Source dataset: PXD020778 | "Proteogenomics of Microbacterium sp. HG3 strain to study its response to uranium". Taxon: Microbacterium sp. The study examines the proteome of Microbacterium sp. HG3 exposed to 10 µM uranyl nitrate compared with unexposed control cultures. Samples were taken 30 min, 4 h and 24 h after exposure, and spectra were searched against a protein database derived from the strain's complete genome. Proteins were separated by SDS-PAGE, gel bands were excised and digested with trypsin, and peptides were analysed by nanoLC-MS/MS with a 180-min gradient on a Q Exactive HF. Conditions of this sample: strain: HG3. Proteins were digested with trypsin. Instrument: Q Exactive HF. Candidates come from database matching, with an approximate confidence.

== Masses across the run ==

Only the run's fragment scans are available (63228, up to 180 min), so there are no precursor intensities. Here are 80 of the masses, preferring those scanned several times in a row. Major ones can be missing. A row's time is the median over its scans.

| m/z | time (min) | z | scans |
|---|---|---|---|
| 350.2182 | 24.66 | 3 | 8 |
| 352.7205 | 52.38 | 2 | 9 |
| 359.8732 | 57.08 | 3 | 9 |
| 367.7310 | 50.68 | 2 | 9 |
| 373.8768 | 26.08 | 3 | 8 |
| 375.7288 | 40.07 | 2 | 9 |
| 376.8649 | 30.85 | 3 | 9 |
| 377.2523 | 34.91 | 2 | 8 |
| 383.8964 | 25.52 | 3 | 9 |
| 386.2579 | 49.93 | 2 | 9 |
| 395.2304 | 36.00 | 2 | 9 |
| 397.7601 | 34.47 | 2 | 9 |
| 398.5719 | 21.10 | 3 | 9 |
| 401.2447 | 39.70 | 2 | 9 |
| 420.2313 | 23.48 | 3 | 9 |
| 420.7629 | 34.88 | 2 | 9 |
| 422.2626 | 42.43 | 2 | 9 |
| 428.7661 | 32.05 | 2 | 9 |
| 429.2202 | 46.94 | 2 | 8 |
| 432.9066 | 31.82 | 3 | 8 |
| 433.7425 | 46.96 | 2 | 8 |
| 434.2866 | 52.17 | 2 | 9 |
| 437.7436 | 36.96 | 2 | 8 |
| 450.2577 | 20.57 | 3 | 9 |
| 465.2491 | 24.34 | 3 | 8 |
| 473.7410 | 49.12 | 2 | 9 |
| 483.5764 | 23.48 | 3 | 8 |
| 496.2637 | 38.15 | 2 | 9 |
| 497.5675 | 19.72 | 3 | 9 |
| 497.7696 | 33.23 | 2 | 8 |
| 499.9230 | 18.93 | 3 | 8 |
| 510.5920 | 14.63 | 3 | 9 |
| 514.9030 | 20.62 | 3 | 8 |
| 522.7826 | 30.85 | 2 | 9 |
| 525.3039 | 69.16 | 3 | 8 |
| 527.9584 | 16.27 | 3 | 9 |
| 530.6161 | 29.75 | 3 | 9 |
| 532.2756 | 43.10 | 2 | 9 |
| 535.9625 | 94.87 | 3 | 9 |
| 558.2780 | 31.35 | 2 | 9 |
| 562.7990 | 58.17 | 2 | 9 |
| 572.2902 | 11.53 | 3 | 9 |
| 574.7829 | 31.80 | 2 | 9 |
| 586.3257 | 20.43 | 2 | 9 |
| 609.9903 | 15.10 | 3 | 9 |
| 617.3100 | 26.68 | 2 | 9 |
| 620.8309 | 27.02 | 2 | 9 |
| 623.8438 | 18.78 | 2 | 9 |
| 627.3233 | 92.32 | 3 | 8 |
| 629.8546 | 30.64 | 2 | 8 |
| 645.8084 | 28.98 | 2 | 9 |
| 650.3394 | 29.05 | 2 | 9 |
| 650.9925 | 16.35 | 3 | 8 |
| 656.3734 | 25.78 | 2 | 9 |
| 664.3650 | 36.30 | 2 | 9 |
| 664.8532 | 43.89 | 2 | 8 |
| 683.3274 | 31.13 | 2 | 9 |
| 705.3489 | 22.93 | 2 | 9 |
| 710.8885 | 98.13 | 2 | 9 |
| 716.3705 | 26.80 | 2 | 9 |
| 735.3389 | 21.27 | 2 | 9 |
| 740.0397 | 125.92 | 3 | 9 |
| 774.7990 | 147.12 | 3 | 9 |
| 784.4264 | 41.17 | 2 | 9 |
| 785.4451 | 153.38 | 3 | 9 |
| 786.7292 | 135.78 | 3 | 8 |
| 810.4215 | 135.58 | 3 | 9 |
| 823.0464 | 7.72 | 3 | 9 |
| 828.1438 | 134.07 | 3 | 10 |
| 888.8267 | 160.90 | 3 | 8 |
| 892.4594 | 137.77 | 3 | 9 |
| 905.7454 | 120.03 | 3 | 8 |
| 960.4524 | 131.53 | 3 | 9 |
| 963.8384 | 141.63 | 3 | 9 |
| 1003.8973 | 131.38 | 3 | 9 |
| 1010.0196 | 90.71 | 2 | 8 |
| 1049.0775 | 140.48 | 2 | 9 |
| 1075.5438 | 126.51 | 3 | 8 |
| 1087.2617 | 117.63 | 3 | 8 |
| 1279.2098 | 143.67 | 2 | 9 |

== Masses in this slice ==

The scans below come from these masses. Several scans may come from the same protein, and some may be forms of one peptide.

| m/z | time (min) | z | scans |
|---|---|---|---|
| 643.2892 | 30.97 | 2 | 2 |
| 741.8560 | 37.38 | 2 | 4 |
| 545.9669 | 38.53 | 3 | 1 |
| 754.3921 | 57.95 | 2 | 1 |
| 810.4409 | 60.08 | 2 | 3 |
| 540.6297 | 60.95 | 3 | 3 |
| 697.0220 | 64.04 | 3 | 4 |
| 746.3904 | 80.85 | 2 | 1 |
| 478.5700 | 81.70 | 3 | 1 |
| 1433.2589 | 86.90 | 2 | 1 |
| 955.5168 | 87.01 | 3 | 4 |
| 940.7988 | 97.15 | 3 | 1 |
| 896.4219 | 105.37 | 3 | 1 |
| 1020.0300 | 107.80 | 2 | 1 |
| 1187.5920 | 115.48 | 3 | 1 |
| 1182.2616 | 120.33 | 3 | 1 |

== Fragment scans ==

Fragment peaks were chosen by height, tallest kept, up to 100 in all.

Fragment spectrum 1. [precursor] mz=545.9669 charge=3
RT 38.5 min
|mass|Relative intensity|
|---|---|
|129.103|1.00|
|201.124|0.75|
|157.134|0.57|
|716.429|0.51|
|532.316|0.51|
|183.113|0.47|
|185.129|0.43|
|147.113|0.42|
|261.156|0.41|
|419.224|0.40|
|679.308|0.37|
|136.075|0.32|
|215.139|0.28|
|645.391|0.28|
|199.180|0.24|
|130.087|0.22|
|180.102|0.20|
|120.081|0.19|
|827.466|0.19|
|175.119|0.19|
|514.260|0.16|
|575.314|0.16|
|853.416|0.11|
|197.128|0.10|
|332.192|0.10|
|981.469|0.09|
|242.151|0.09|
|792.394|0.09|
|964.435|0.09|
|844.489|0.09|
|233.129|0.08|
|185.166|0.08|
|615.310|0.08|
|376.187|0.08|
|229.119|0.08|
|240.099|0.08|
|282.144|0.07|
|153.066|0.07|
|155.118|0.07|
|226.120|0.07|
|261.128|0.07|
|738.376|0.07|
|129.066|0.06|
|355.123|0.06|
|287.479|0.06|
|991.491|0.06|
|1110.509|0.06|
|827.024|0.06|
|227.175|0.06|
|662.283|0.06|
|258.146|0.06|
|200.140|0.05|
Candidate: KTTNSM[Oxidation]IQAILSGQK, strong
From: Sugar ABC transporter substrate-binding protein (PWF71_03990, A0AAJ6APM6, Microbacterium maritypicum)
Ions assigned:
  129.103 y1-H2O
  130.087 y1-NH3
  147.113 y1
  258.146 y2-NH3
  332.192 y3
  419.224 y4
  514.260 b5-H2O
  532.316 y5
  615.310 b6-CH4SO
  645.391 y6
  662.283 b6-NH3
  679.308 b6
  716.429 y7
  792.394 b7
  827.466 y8-NH3
  844.489 y8
  991.491 b9

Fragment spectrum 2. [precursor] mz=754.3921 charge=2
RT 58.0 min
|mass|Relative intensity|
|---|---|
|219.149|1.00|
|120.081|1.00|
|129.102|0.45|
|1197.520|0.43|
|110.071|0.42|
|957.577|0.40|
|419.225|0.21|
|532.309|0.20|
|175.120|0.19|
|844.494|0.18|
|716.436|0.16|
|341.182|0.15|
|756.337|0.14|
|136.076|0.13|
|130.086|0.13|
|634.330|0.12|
Compared with scan 1, this peptide measures about 128.11 Da lighter. The peaks in common include scan 1's y4, y5, y7 and y8.
Candidate: TTNSM[Oxidation]IQAILSGQK, strong
From: Sugar ABC transporter substrate-binding protein (PWF71_03990, A0AAJ6APM6, Microbacterium maritypicum)
Ions assigned:
  129.102 y1-H2O
  130.086 y1-NH3
  419.225 y4
  532.309 y5
  716.436 y7
  844.494 y8
  957.577 y9

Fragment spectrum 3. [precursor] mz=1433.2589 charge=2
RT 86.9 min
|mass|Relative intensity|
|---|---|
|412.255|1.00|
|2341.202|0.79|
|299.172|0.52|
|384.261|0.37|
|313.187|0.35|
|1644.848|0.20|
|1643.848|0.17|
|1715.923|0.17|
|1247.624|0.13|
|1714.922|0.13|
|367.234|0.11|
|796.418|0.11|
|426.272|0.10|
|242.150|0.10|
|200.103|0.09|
Candidate: IGAAVIPGEDGGIAPSVLGGSHLSVFNTTK as its M+1 isotope, weak
From: Sugar ABC transporter substrate-binding protein (PWF71_03990, A0AAJ6APM6, Microbacterium maritypicum), if the peptide is right
Ions assigned:
  200.103 internal-GAA
  242.150 b3
  299.172 internal-GAAV
  313.187 b4
  367.234 internal-VIPG
  384.261 a5
  412.255 b5
  796.418 y7
  1247.624 y12
  1714.922 y17
  1715.923 y17 M+1

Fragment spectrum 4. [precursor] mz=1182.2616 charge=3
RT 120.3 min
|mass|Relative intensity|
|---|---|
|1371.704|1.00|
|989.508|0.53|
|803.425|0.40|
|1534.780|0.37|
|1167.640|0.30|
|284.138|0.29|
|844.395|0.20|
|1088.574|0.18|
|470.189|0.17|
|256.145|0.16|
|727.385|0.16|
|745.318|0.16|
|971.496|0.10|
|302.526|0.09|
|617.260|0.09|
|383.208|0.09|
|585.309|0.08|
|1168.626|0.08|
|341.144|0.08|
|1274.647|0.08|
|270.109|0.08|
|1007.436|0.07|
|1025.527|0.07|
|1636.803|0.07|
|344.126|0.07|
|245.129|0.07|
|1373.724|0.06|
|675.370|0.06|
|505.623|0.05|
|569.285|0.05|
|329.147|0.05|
Candidate: AAKPDMLPFPVPGDAEFQVYPWVWGAGGEIATK, strong
From: Sugar ABC transporter substrate-binding protein (PWF71_03990, A0AAJ6APM6, Microbacterium maritypicum)
Ions assigned:
  245.129 internal-ML
  256.145 internal-PW-CO
  270.109 internal-PGD
  284.138 internal-PW
  341.144 internal-PGDA
  344.126 internal-PDM
  383.208 internal-PWV
  470.189 internal-PGDAE
  569.285 internal-PWVW
  617.260 internal-PGDAEF
  675.370 y7
  727.385 b7
  803.425 y9
  971.496 b9
  989.508 y10
  1088.574 y11
  1167.640 b11
  1274.647 y12
  1371.704 y13
  1534.780 y14
  1636.803 b16

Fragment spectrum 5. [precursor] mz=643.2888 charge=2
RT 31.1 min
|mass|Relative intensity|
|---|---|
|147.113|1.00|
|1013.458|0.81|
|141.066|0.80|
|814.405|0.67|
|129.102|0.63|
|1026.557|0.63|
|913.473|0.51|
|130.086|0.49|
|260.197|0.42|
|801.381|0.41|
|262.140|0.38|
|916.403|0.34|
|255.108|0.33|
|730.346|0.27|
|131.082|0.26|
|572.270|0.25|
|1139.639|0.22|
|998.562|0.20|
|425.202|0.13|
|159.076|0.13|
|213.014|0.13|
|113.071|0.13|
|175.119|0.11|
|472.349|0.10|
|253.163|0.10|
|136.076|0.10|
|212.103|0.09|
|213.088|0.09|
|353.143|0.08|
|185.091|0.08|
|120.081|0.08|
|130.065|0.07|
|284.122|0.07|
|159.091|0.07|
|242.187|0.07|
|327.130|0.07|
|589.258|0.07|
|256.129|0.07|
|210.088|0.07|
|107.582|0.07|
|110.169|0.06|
Candidate: GTNPDASAFYDK, very strong
From: Sugar ABC transporter substrate-binding protein (PWF71_03990, A0AAJ6APM6, Microbacterium maritypicum)
Ions assigned:
  120.081 F immonium
  129.102 y1-H2O
  130.086 y1-NH3
  131.082 a2
  136.076 Y immonium
  141.066 b2-H2O
  147.113 y1
  159.076 b2
  185.091 internal-PD-CO
  212.103 internal-NP
  213.088 internal-PD
  255.108 b3-H2O
  262.140 y2
  284.122 internal-PDA
  327.130 internal-NPD
  353.143 b4-NH3
  425.202 y3
  572.270 y4
  589.258 internal-PDASAF
  730.346 y6
  801.381 y7
  916.403 y8
  1013.458 y9

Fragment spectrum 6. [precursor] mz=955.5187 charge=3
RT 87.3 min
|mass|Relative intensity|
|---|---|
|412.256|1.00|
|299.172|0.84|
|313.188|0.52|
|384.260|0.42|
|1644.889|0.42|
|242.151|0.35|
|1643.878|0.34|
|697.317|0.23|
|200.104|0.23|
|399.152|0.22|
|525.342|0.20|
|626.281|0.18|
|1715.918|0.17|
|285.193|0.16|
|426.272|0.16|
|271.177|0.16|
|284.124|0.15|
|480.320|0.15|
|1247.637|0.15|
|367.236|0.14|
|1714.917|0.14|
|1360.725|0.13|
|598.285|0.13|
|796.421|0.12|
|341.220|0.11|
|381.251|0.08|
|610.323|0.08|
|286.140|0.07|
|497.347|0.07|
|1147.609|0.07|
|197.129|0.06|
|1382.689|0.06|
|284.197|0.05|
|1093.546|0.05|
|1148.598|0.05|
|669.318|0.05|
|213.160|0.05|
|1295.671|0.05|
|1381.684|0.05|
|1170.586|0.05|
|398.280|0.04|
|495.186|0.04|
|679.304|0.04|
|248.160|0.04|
Candidate: IGAAVIPGEDGGIAPSVLGGSHLSVFNTTK, strong
From: Sugar ABC transporter substrate-binding protein (PWF71_03990, A0AAJ6APM6, Microbacterium maritypicum)
Ions assigned:
  200.104 internal-GAA
  213.160 internal-VI
  242.151 b3
  248.160 y2
  284.124 internal-PGE
  284.197 internal-AVI
  285.193 a4
  299.172 internal-GAAV
  313.188 b4
  367.236 internal-VIPG
  381.251 internal-AVIP
  384.260 a5
  399.152 internal-PGED
  412.256 b5
  497.347 a6
  525.342 b6
  610.323 y5
  796.421 y7
  1093.546 y22++
  1170.586 y24++
  1247.637 y12
  1360.725 y13
  1643.878 y16
  1644.889 y16 M+1
  1714.917 y17
  1715.918 y17 M+1

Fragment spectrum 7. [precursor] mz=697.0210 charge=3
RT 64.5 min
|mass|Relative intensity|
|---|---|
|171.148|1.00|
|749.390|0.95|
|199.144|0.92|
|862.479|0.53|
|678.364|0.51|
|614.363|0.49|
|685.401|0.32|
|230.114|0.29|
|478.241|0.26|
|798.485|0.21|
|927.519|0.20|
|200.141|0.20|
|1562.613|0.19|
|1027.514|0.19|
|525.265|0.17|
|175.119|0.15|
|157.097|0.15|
Candidate: VVGEASPTATNAELASLM[Oxidation]VGR, strong
Ions assigned:
  157.097 internal-VG
  171.148 a2
  175.119 y1
  199.144 b2
  478.241 y4
  525.265 b6-H2O
  614.363 y6-CH4SO
  678.364 y6
  685.401 y7-CH4SO
  749.390 y7
  798.485 y8-CH4SO
  862.479 y8
  1027.514 b11

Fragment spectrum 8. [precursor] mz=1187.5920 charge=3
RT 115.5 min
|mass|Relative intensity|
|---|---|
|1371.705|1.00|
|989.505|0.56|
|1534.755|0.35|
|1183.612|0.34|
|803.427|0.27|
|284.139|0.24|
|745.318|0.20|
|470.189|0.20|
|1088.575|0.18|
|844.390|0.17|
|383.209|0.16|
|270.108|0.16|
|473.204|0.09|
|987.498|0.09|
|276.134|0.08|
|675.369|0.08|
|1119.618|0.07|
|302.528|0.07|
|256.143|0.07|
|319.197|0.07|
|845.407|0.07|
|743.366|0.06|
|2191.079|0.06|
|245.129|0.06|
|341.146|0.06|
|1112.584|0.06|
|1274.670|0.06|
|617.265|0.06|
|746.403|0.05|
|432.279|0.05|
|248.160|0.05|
Compared with scan 4, the neutral mass is about 15.99 Da heavier. The peaks in common include scan 4's y7, y9, y10, y11, y12, y13 and y14. Moved by the same mass: scan 4's b7 to 743.366, b9 to 987.498, b11 to 1183.612.
Candidate: AAKPDM[Oxidation]LPFPVPGDAEFQVYPWVWGAGGEIATK, strong
From: Sugar ABC transporter substrate-binding protein (PWF71_03990, A0AAJ6APM6, Microbacterium maritypicum)
Ions assigned:
  245.129 internal-PF
  248.160 y2
  256.143 internal-PW-CO
  270.108 internal-PGD
  276.134 internal-FQ
  284.139 internal-PW
  319.197 y3
  341.146 internal-PGDA
  383.209 internal-PWV
  432.279 y4
  470.189 internal-PGDAE
  473.204 internal-PDM[Oxidation]L
  675.369 y7
  743.366 b7
  746.403 y8
  803.427 y9
  987.498 b9
  989.505 y10
  1088.575 y11
  1119.618 b11-CH4SO
  1183.612 b11
  1274.670 y12
  1371.705 y13
  1534.755 y14

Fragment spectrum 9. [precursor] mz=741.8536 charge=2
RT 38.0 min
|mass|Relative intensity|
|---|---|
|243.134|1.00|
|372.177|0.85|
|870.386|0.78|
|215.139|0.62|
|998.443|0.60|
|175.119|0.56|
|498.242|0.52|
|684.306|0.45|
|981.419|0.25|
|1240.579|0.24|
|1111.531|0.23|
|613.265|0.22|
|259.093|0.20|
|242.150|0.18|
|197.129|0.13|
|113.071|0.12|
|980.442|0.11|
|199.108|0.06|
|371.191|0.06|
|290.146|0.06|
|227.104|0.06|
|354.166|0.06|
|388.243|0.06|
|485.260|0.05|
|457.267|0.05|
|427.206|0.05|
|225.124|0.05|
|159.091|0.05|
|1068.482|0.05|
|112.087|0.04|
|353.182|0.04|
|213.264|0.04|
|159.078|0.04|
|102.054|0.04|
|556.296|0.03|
Candidate: IEEIQWADAHDR, very strong
From: Sugar ABC transporter substrate-binding protein (PWF71_03990, A0AAJ6APM6, Microbacterium maritypicum)
Ions assigned:
  102.054 E immonium
  112.087 R-NH3 immonium
  159.091 W immonium
  175.119 y1
  215.139 a2
  225.124 b2-H2O
  242.150 internal-IQ
  243.134 b2
  259.093 internal-EE
  290.146 y2
  353.182 internal-EIQ-H2O
  354.166 b3-H2O
  371.191 internal-EIQ
  372.177 b3
  427.206 y3
  457.267 a4
  485.260 b4
  498.242 y4
  613.265 y5
  684.306 y6
  870.386 y7
  980.442 y8-H2O
  981.419 y8-NH3
  998.443 y8
  1111.531 y9
  1240.579 y10

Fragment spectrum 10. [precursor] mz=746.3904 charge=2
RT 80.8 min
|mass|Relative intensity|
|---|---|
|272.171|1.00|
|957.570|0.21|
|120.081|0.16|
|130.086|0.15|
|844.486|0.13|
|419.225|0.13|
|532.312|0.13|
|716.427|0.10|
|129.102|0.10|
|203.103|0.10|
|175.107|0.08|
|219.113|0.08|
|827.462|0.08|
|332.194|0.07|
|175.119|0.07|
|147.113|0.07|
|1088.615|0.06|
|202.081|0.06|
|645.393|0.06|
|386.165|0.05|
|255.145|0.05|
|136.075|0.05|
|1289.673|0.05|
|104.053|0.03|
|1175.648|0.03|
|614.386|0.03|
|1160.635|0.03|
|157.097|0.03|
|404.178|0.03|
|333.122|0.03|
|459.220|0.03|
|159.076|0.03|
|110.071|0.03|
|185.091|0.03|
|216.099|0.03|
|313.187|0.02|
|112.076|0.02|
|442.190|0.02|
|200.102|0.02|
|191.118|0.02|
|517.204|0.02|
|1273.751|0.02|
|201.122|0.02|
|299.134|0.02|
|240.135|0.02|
Compared with scan 2, this peptide measures about 16.00 Da lighter. Recurring here: that scan's y4, y5, y7, y8 and y9.
Candidate: TTNSMIQAILSGQK, strong
From: Sugar ABC transporter substrate-binding protein (PWF71_03990, A0AAJ6APM6, Microbacterium maritypicum)
Ions assigned:
  104.053 M immonium
  129.102 y1-H2O
  130.086 y1-NH3
  147.113 y1
  175.107 a2
  185.091 b2-H2O
  200.102 internal-QA
  201.122 internal-LS
  202.081 internal-NS
  203.103 b2
  216.099 internal-TN
  299.134 b3-H2O
  313.187 internal-IQA
  332.194 y3
  333.122 internal-NSM
  386.165 b4-H2O
  404.178 b4
  419.225 y4
  517.204 b5-H2O
  532.312 y5
  645.393 y6
  716.427 y7
  827.462 y8-NH3
  844.486 y8
  957.570 y9
  1088.615 y10
  1175.648 y11
  1289.673 y12

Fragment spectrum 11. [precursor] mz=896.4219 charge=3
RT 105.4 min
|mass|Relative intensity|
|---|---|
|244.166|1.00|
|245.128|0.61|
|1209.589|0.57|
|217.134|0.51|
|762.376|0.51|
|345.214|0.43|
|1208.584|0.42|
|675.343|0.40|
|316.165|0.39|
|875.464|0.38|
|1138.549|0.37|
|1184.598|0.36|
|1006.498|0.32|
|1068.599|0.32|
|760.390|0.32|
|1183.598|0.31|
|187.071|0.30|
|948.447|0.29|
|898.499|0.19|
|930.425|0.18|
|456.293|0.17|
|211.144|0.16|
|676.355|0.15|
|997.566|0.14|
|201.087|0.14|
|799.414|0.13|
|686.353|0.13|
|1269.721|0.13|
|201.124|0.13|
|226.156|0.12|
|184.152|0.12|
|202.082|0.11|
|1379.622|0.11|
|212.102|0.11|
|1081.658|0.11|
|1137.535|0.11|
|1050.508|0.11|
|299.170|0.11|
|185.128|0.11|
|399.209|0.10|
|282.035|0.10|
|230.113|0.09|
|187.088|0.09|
Candidate: ETDLRDAFTQGNVAM[Oxidation]M[Oxidation]LSGSWTPK, strong
From: Sugar ABC transporter substrate-binding protein (PWF71_03990, A0AAJ6APM6, Microbacterium maritypicum)
Ions assigned:
  226.156 y2-H2O
  244.166 y2
  345.214 y3
  675.343 y6
  762.376 y7
  875.464 y8
  930.425 b8-H2O
  948.447 b8
Probable co-eluting peptide: EAALEGVRDELPHSIAVVIDDIAPR, charge 3, m/z 895.81; its peaks: b2 201.087, y4 456.293, y8 898.499, y9 997.566, b11 1183.598

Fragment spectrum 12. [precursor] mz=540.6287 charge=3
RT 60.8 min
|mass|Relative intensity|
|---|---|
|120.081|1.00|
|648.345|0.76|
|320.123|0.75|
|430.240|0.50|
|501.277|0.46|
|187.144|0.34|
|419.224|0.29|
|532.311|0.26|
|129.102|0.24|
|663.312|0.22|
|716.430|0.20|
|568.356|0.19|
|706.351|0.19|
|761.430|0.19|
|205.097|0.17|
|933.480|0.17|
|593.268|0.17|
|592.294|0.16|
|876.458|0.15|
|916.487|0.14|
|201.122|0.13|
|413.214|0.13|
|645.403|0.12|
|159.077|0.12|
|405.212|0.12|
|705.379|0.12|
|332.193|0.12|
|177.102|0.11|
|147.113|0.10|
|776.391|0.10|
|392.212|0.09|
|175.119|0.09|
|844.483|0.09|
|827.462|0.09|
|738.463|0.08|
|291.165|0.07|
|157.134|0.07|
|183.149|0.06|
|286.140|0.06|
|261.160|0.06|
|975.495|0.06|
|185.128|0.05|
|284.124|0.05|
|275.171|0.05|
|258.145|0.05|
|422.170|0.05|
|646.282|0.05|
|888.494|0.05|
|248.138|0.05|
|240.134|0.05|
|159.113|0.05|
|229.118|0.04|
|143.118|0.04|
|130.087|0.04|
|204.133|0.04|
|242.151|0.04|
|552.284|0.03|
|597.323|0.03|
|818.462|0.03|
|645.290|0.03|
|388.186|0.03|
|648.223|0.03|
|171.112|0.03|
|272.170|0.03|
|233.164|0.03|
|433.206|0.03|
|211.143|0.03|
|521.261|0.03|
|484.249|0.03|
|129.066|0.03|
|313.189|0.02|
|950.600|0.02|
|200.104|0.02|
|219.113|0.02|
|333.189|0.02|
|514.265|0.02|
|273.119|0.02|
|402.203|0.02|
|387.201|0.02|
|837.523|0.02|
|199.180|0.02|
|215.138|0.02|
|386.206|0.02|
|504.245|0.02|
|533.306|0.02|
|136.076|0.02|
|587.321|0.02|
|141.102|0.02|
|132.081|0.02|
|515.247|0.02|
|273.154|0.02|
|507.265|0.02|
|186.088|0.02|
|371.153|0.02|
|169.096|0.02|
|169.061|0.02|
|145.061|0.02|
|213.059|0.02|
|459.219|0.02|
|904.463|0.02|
Relative to scan 1, this peptide measures about 16.01 Da lighter. Recurring here: scan 1's y1, y3, y4, y5, y6, y7 and y8. Shifted by that mass: that scan's b7 to 776.391, b9 to 975.495.
Candidate: KTTNSMIQAILSGQK, very strong
From: Sugar ABC transporter substrate-binding protein (PWF71_03990, A0AAJ6APM6, Microbacterium maritypicum)
Ions assigned:
  129.102 y1-H2O
  130.087 y1-NH3
  147.113 y1
  258.145 y2-NH3
  275.171 y2
  313.189 b3-H2O
  332.193 y3
  402.203 y4-NH3
  419.224 y4
  514.265 b5-H2O
  515.247 b5-NH3
  532.311 y5
  645.403 y6
  646.282 b6-NH3
  663.312 b6
  716.430 y7
  776.391 b7
  827.462 y8-NH3
  844.483 y8
  876.458 a8
  904.463 b8
  975.495 b9
Probable co-eluting peptide: SFRSDLPLLAETSGK, charge 3, m/z 540.96; its peaks: y2 204.133, y3 291.165, y4 392.212, y6 592.294, b5 593.268, y7 705.379, b6 706.351, y8 818.462, b8 916.487

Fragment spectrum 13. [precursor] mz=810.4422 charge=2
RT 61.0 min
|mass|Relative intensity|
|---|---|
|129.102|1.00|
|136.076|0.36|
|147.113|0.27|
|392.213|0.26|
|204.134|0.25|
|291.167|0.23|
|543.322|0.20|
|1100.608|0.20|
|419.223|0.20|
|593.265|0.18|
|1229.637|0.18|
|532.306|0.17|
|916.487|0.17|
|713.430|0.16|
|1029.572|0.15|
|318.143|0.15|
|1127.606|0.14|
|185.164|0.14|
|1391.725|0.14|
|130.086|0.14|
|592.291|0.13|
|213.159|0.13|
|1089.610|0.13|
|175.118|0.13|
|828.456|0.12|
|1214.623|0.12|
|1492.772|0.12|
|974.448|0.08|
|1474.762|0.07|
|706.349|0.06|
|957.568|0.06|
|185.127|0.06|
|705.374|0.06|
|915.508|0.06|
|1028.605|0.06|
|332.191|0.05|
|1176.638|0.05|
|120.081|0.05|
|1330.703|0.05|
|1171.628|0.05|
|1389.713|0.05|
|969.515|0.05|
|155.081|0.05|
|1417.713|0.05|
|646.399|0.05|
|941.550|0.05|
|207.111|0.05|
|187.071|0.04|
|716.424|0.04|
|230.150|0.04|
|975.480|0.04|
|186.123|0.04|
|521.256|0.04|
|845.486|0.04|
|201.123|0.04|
The same neutral mass as scan 12, at another charge and at about the same time. Shared peaks include scan 12's b9, y1, y3, y4, y5 and y7.
Candidate: KTTNSMIQAILSGQK, very strong
From: Sugar ABC transporter substrate-binding protein (PWF71_03990, A0AAJ6APM6, Microbacterium maritypicum)
Ions assigned:
  129.102 y1-H2O
  130.086 y1-NH3
  147.113 y1
  230.150 b2
  332.191 y3
  419.223 y4
  532.306 y5
  716.424 y7
  957.568 y9
  975.480 b9
  1474.762 y14-NH3
Probable co-eluting peptide: SFRSDLPLLAETSGK, charge 2, m/z 810.94; its peaks: y2 204.134, y3 291.167, y4 392.213, y5 521.256, y6 592.291, b5 593.265, y7 705.374, b6 706.349, y9 915.508, b8 916.487, b9 1029.572, b10 1100.608

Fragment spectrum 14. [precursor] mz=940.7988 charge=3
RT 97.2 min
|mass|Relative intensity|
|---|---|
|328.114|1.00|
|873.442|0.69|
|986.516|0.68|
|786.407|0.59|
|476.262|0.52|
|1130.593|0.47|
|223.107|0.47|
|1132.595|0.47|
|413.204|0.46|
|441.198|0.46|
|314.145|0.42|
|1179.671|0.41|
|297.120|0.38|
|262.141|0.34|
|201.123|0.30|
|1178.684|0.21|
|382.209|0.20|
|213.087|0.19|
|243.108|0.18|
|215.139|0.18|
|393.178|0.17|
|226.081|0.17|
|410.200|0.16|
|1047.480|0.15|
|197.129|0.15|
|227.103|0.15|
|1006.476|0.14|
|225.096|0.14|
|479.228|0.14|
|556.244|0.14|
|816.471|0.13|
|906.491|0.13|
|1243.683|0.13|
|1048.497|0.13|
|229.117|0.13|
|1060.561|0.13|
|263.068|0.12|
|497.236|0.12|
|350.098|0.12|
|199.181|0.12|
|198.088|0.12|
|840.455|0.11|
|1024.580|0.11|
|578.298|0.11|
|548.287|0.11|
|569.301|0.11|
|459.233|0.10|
Candidate: QNALSVIAVSDRGTMLDASSVFYMDK as its M+2 isotope, weak
Ions assigned:
  225.096 b2-H2O
  226.081 b2-NH3
  243.108 b2
  262.141 y2
  297.120 b3-NH3
  314.145 b3
  393.178 y3
  410.200 b4-NH3
  497.236 b5-NH3
  556.244 y4
  1047.480 y9

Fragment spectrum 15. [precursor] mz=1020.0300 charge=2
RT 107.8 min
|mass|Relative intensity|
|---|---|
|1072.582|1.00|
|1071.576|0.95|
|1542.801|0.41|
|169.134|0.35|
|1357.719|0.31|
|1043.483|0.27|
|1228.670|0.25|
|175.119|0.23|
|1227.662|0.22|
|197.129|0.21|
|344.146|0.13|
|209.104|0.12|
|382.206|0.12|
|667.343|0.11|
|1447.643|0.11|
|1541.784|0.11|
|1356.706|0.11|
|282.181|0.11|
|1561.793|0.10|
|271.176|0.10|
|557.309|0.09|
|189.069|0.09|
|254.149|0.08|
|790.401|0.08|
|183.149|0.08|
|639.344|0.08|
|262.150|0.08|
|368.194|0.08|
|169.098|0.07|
Candidate: MGLPVGQEGVPAIMWLNAR, strong
Ions assigned:
  175.119 y1
  189.069 b2
  254.149 internal-PVG
  282.181 internal-PAI
  382.206 internal-PVGQ
  790.401 y6
  1071.576 y9
  1072.582 y9 M+1
  1227.662 y11
  1228.670 y11 M+1
  1356.706 y12
  1541.784 y14

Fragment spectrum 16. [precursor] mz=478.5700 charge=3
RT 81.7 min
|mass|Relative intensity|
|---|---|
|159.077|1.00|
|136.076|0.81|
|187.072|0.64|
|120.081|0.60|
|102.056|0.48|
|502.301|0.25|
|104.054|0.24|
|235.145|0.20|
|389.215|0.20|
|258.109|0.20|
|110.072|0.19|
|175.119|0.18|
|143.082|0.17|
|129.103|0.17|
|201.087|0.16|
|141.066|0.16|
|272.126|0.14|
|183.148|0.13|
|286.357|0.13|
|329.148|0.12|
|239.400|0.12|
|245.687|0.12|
Candidate: DAAAEMTELLNQK, strong
From: Sugar ABC transporter substrate-binding protein (PWF71_03990, A0AAJ6APM6, Microbacterium maritypicum)
Ions assigned:
  102.056 E immonium
  104.054 M immonium
  129.103 y1-H2O
  143.082 internal-AA
  159.077 a2
  187.072 b2
  201.087 internal-AE
  258.109 b3
  272.126 internal-AAE
  329.148 b4
  389.215 y3
  502.301 y4

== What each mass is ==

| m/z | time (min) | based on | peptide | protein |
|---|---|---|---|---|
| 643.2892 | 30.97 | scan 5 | GTNPDASAFYDK | Sugar ABC transporter substrate-binding protein (A0AAJ6APM6) |
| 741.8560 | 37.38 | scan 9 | IEEIQWADAHDR | Sugar ABC transporter substrate-binding protein (A0AAJ6APM6) |
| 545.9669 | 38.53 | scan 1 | KTTNSM[Oxidation]IQAILSGQK | Sugar ABC transporter substrate-binding protein (A0AAJ6APM6) |
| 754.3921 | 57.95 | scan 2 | TTNSM[Oxidation]IQAILSGQK | Sugar ABC transporter substrate-binding protein (A0AAJ6APM6) |
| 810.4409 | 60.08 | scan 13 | KTTNSMIQAILSGQK | Sugar ABC transporter substrate-binding protein (A0AAJ6APM6) |
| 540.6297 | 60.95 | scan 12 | KTTNSMIQAILSGQK | Sugar ABC transporter substrate-binding protein (A0AAJ6APM6) |
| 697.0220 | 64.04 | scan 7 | VVGEASPTATNAELASLM[Oxidation]VGR | - |
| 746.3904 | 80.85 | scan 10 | TTNSMIQAILSGQK | Sugar ABC transporter substrate-binding protein (A0AAJ6APM6) |
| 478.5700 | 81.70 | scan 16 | DAAAEMTELLNQK | Sugar ABC transporter substrate-binding protein (A0AAJ6APM6) |
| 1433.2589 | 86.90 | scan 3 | IGAAVIPGEDGGIAPSVLGGSHLSVFNTTK as its M+1 isotope (uncertain) | Sugar ABC transporter substrate-binding protein (A0AAJ6APM6), if the peptide is right |
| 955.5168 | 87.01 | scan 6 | IGAAVIPGEDGGIAPSVLGGSHLSVFNTTK | Sugar ABC transporter substrate-binding protein (A0AAJ6APM6) |
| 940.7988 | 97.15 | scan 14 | QNALSVIAVSDRGTMLDASSVFYMDK as its M+2 isotope (uncertain) | - |
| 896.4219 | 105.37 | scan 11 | ETDLRDAFTQGNVAM[Oxidation]M[Oxidation]LSGSWTPK | Sugar ABC transporter substrate-binding protein (A0AAJ6APM6) |
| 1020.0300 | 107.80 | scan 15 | MGLPVGQEGVPAIMWLNAR | - |
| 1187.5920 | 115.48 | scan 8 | AAKPDM[Oxidation]LPFPVPGDAEFQVYPWVWGAGGEIATK | Sugar ABC transporter substrate-binding protein (A0AAJ6APM6) |
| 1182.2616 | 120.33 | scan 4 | AAKPDMLPFPVPGDAEFQVYPWVWGAGGEIATK | Sugar ABC transporter substrate-binding protein (A0AAJ6APM6) |

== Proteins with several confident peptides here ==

- Scans 1, 2, 4, 5, 6, 8, 9, 10, 11, 12, 13 and 16: 8 peptides of Sugar ABC transporter substrate-binding protein (PWF71_03990, A0AAJ6APM6, Microbacterium maritypicum). These scans cover residues 45-56, 71-82, 185-217, 257-280, 293-322, 395-409 and 417-429 of its 429 residues. Scan 3 may belong here too.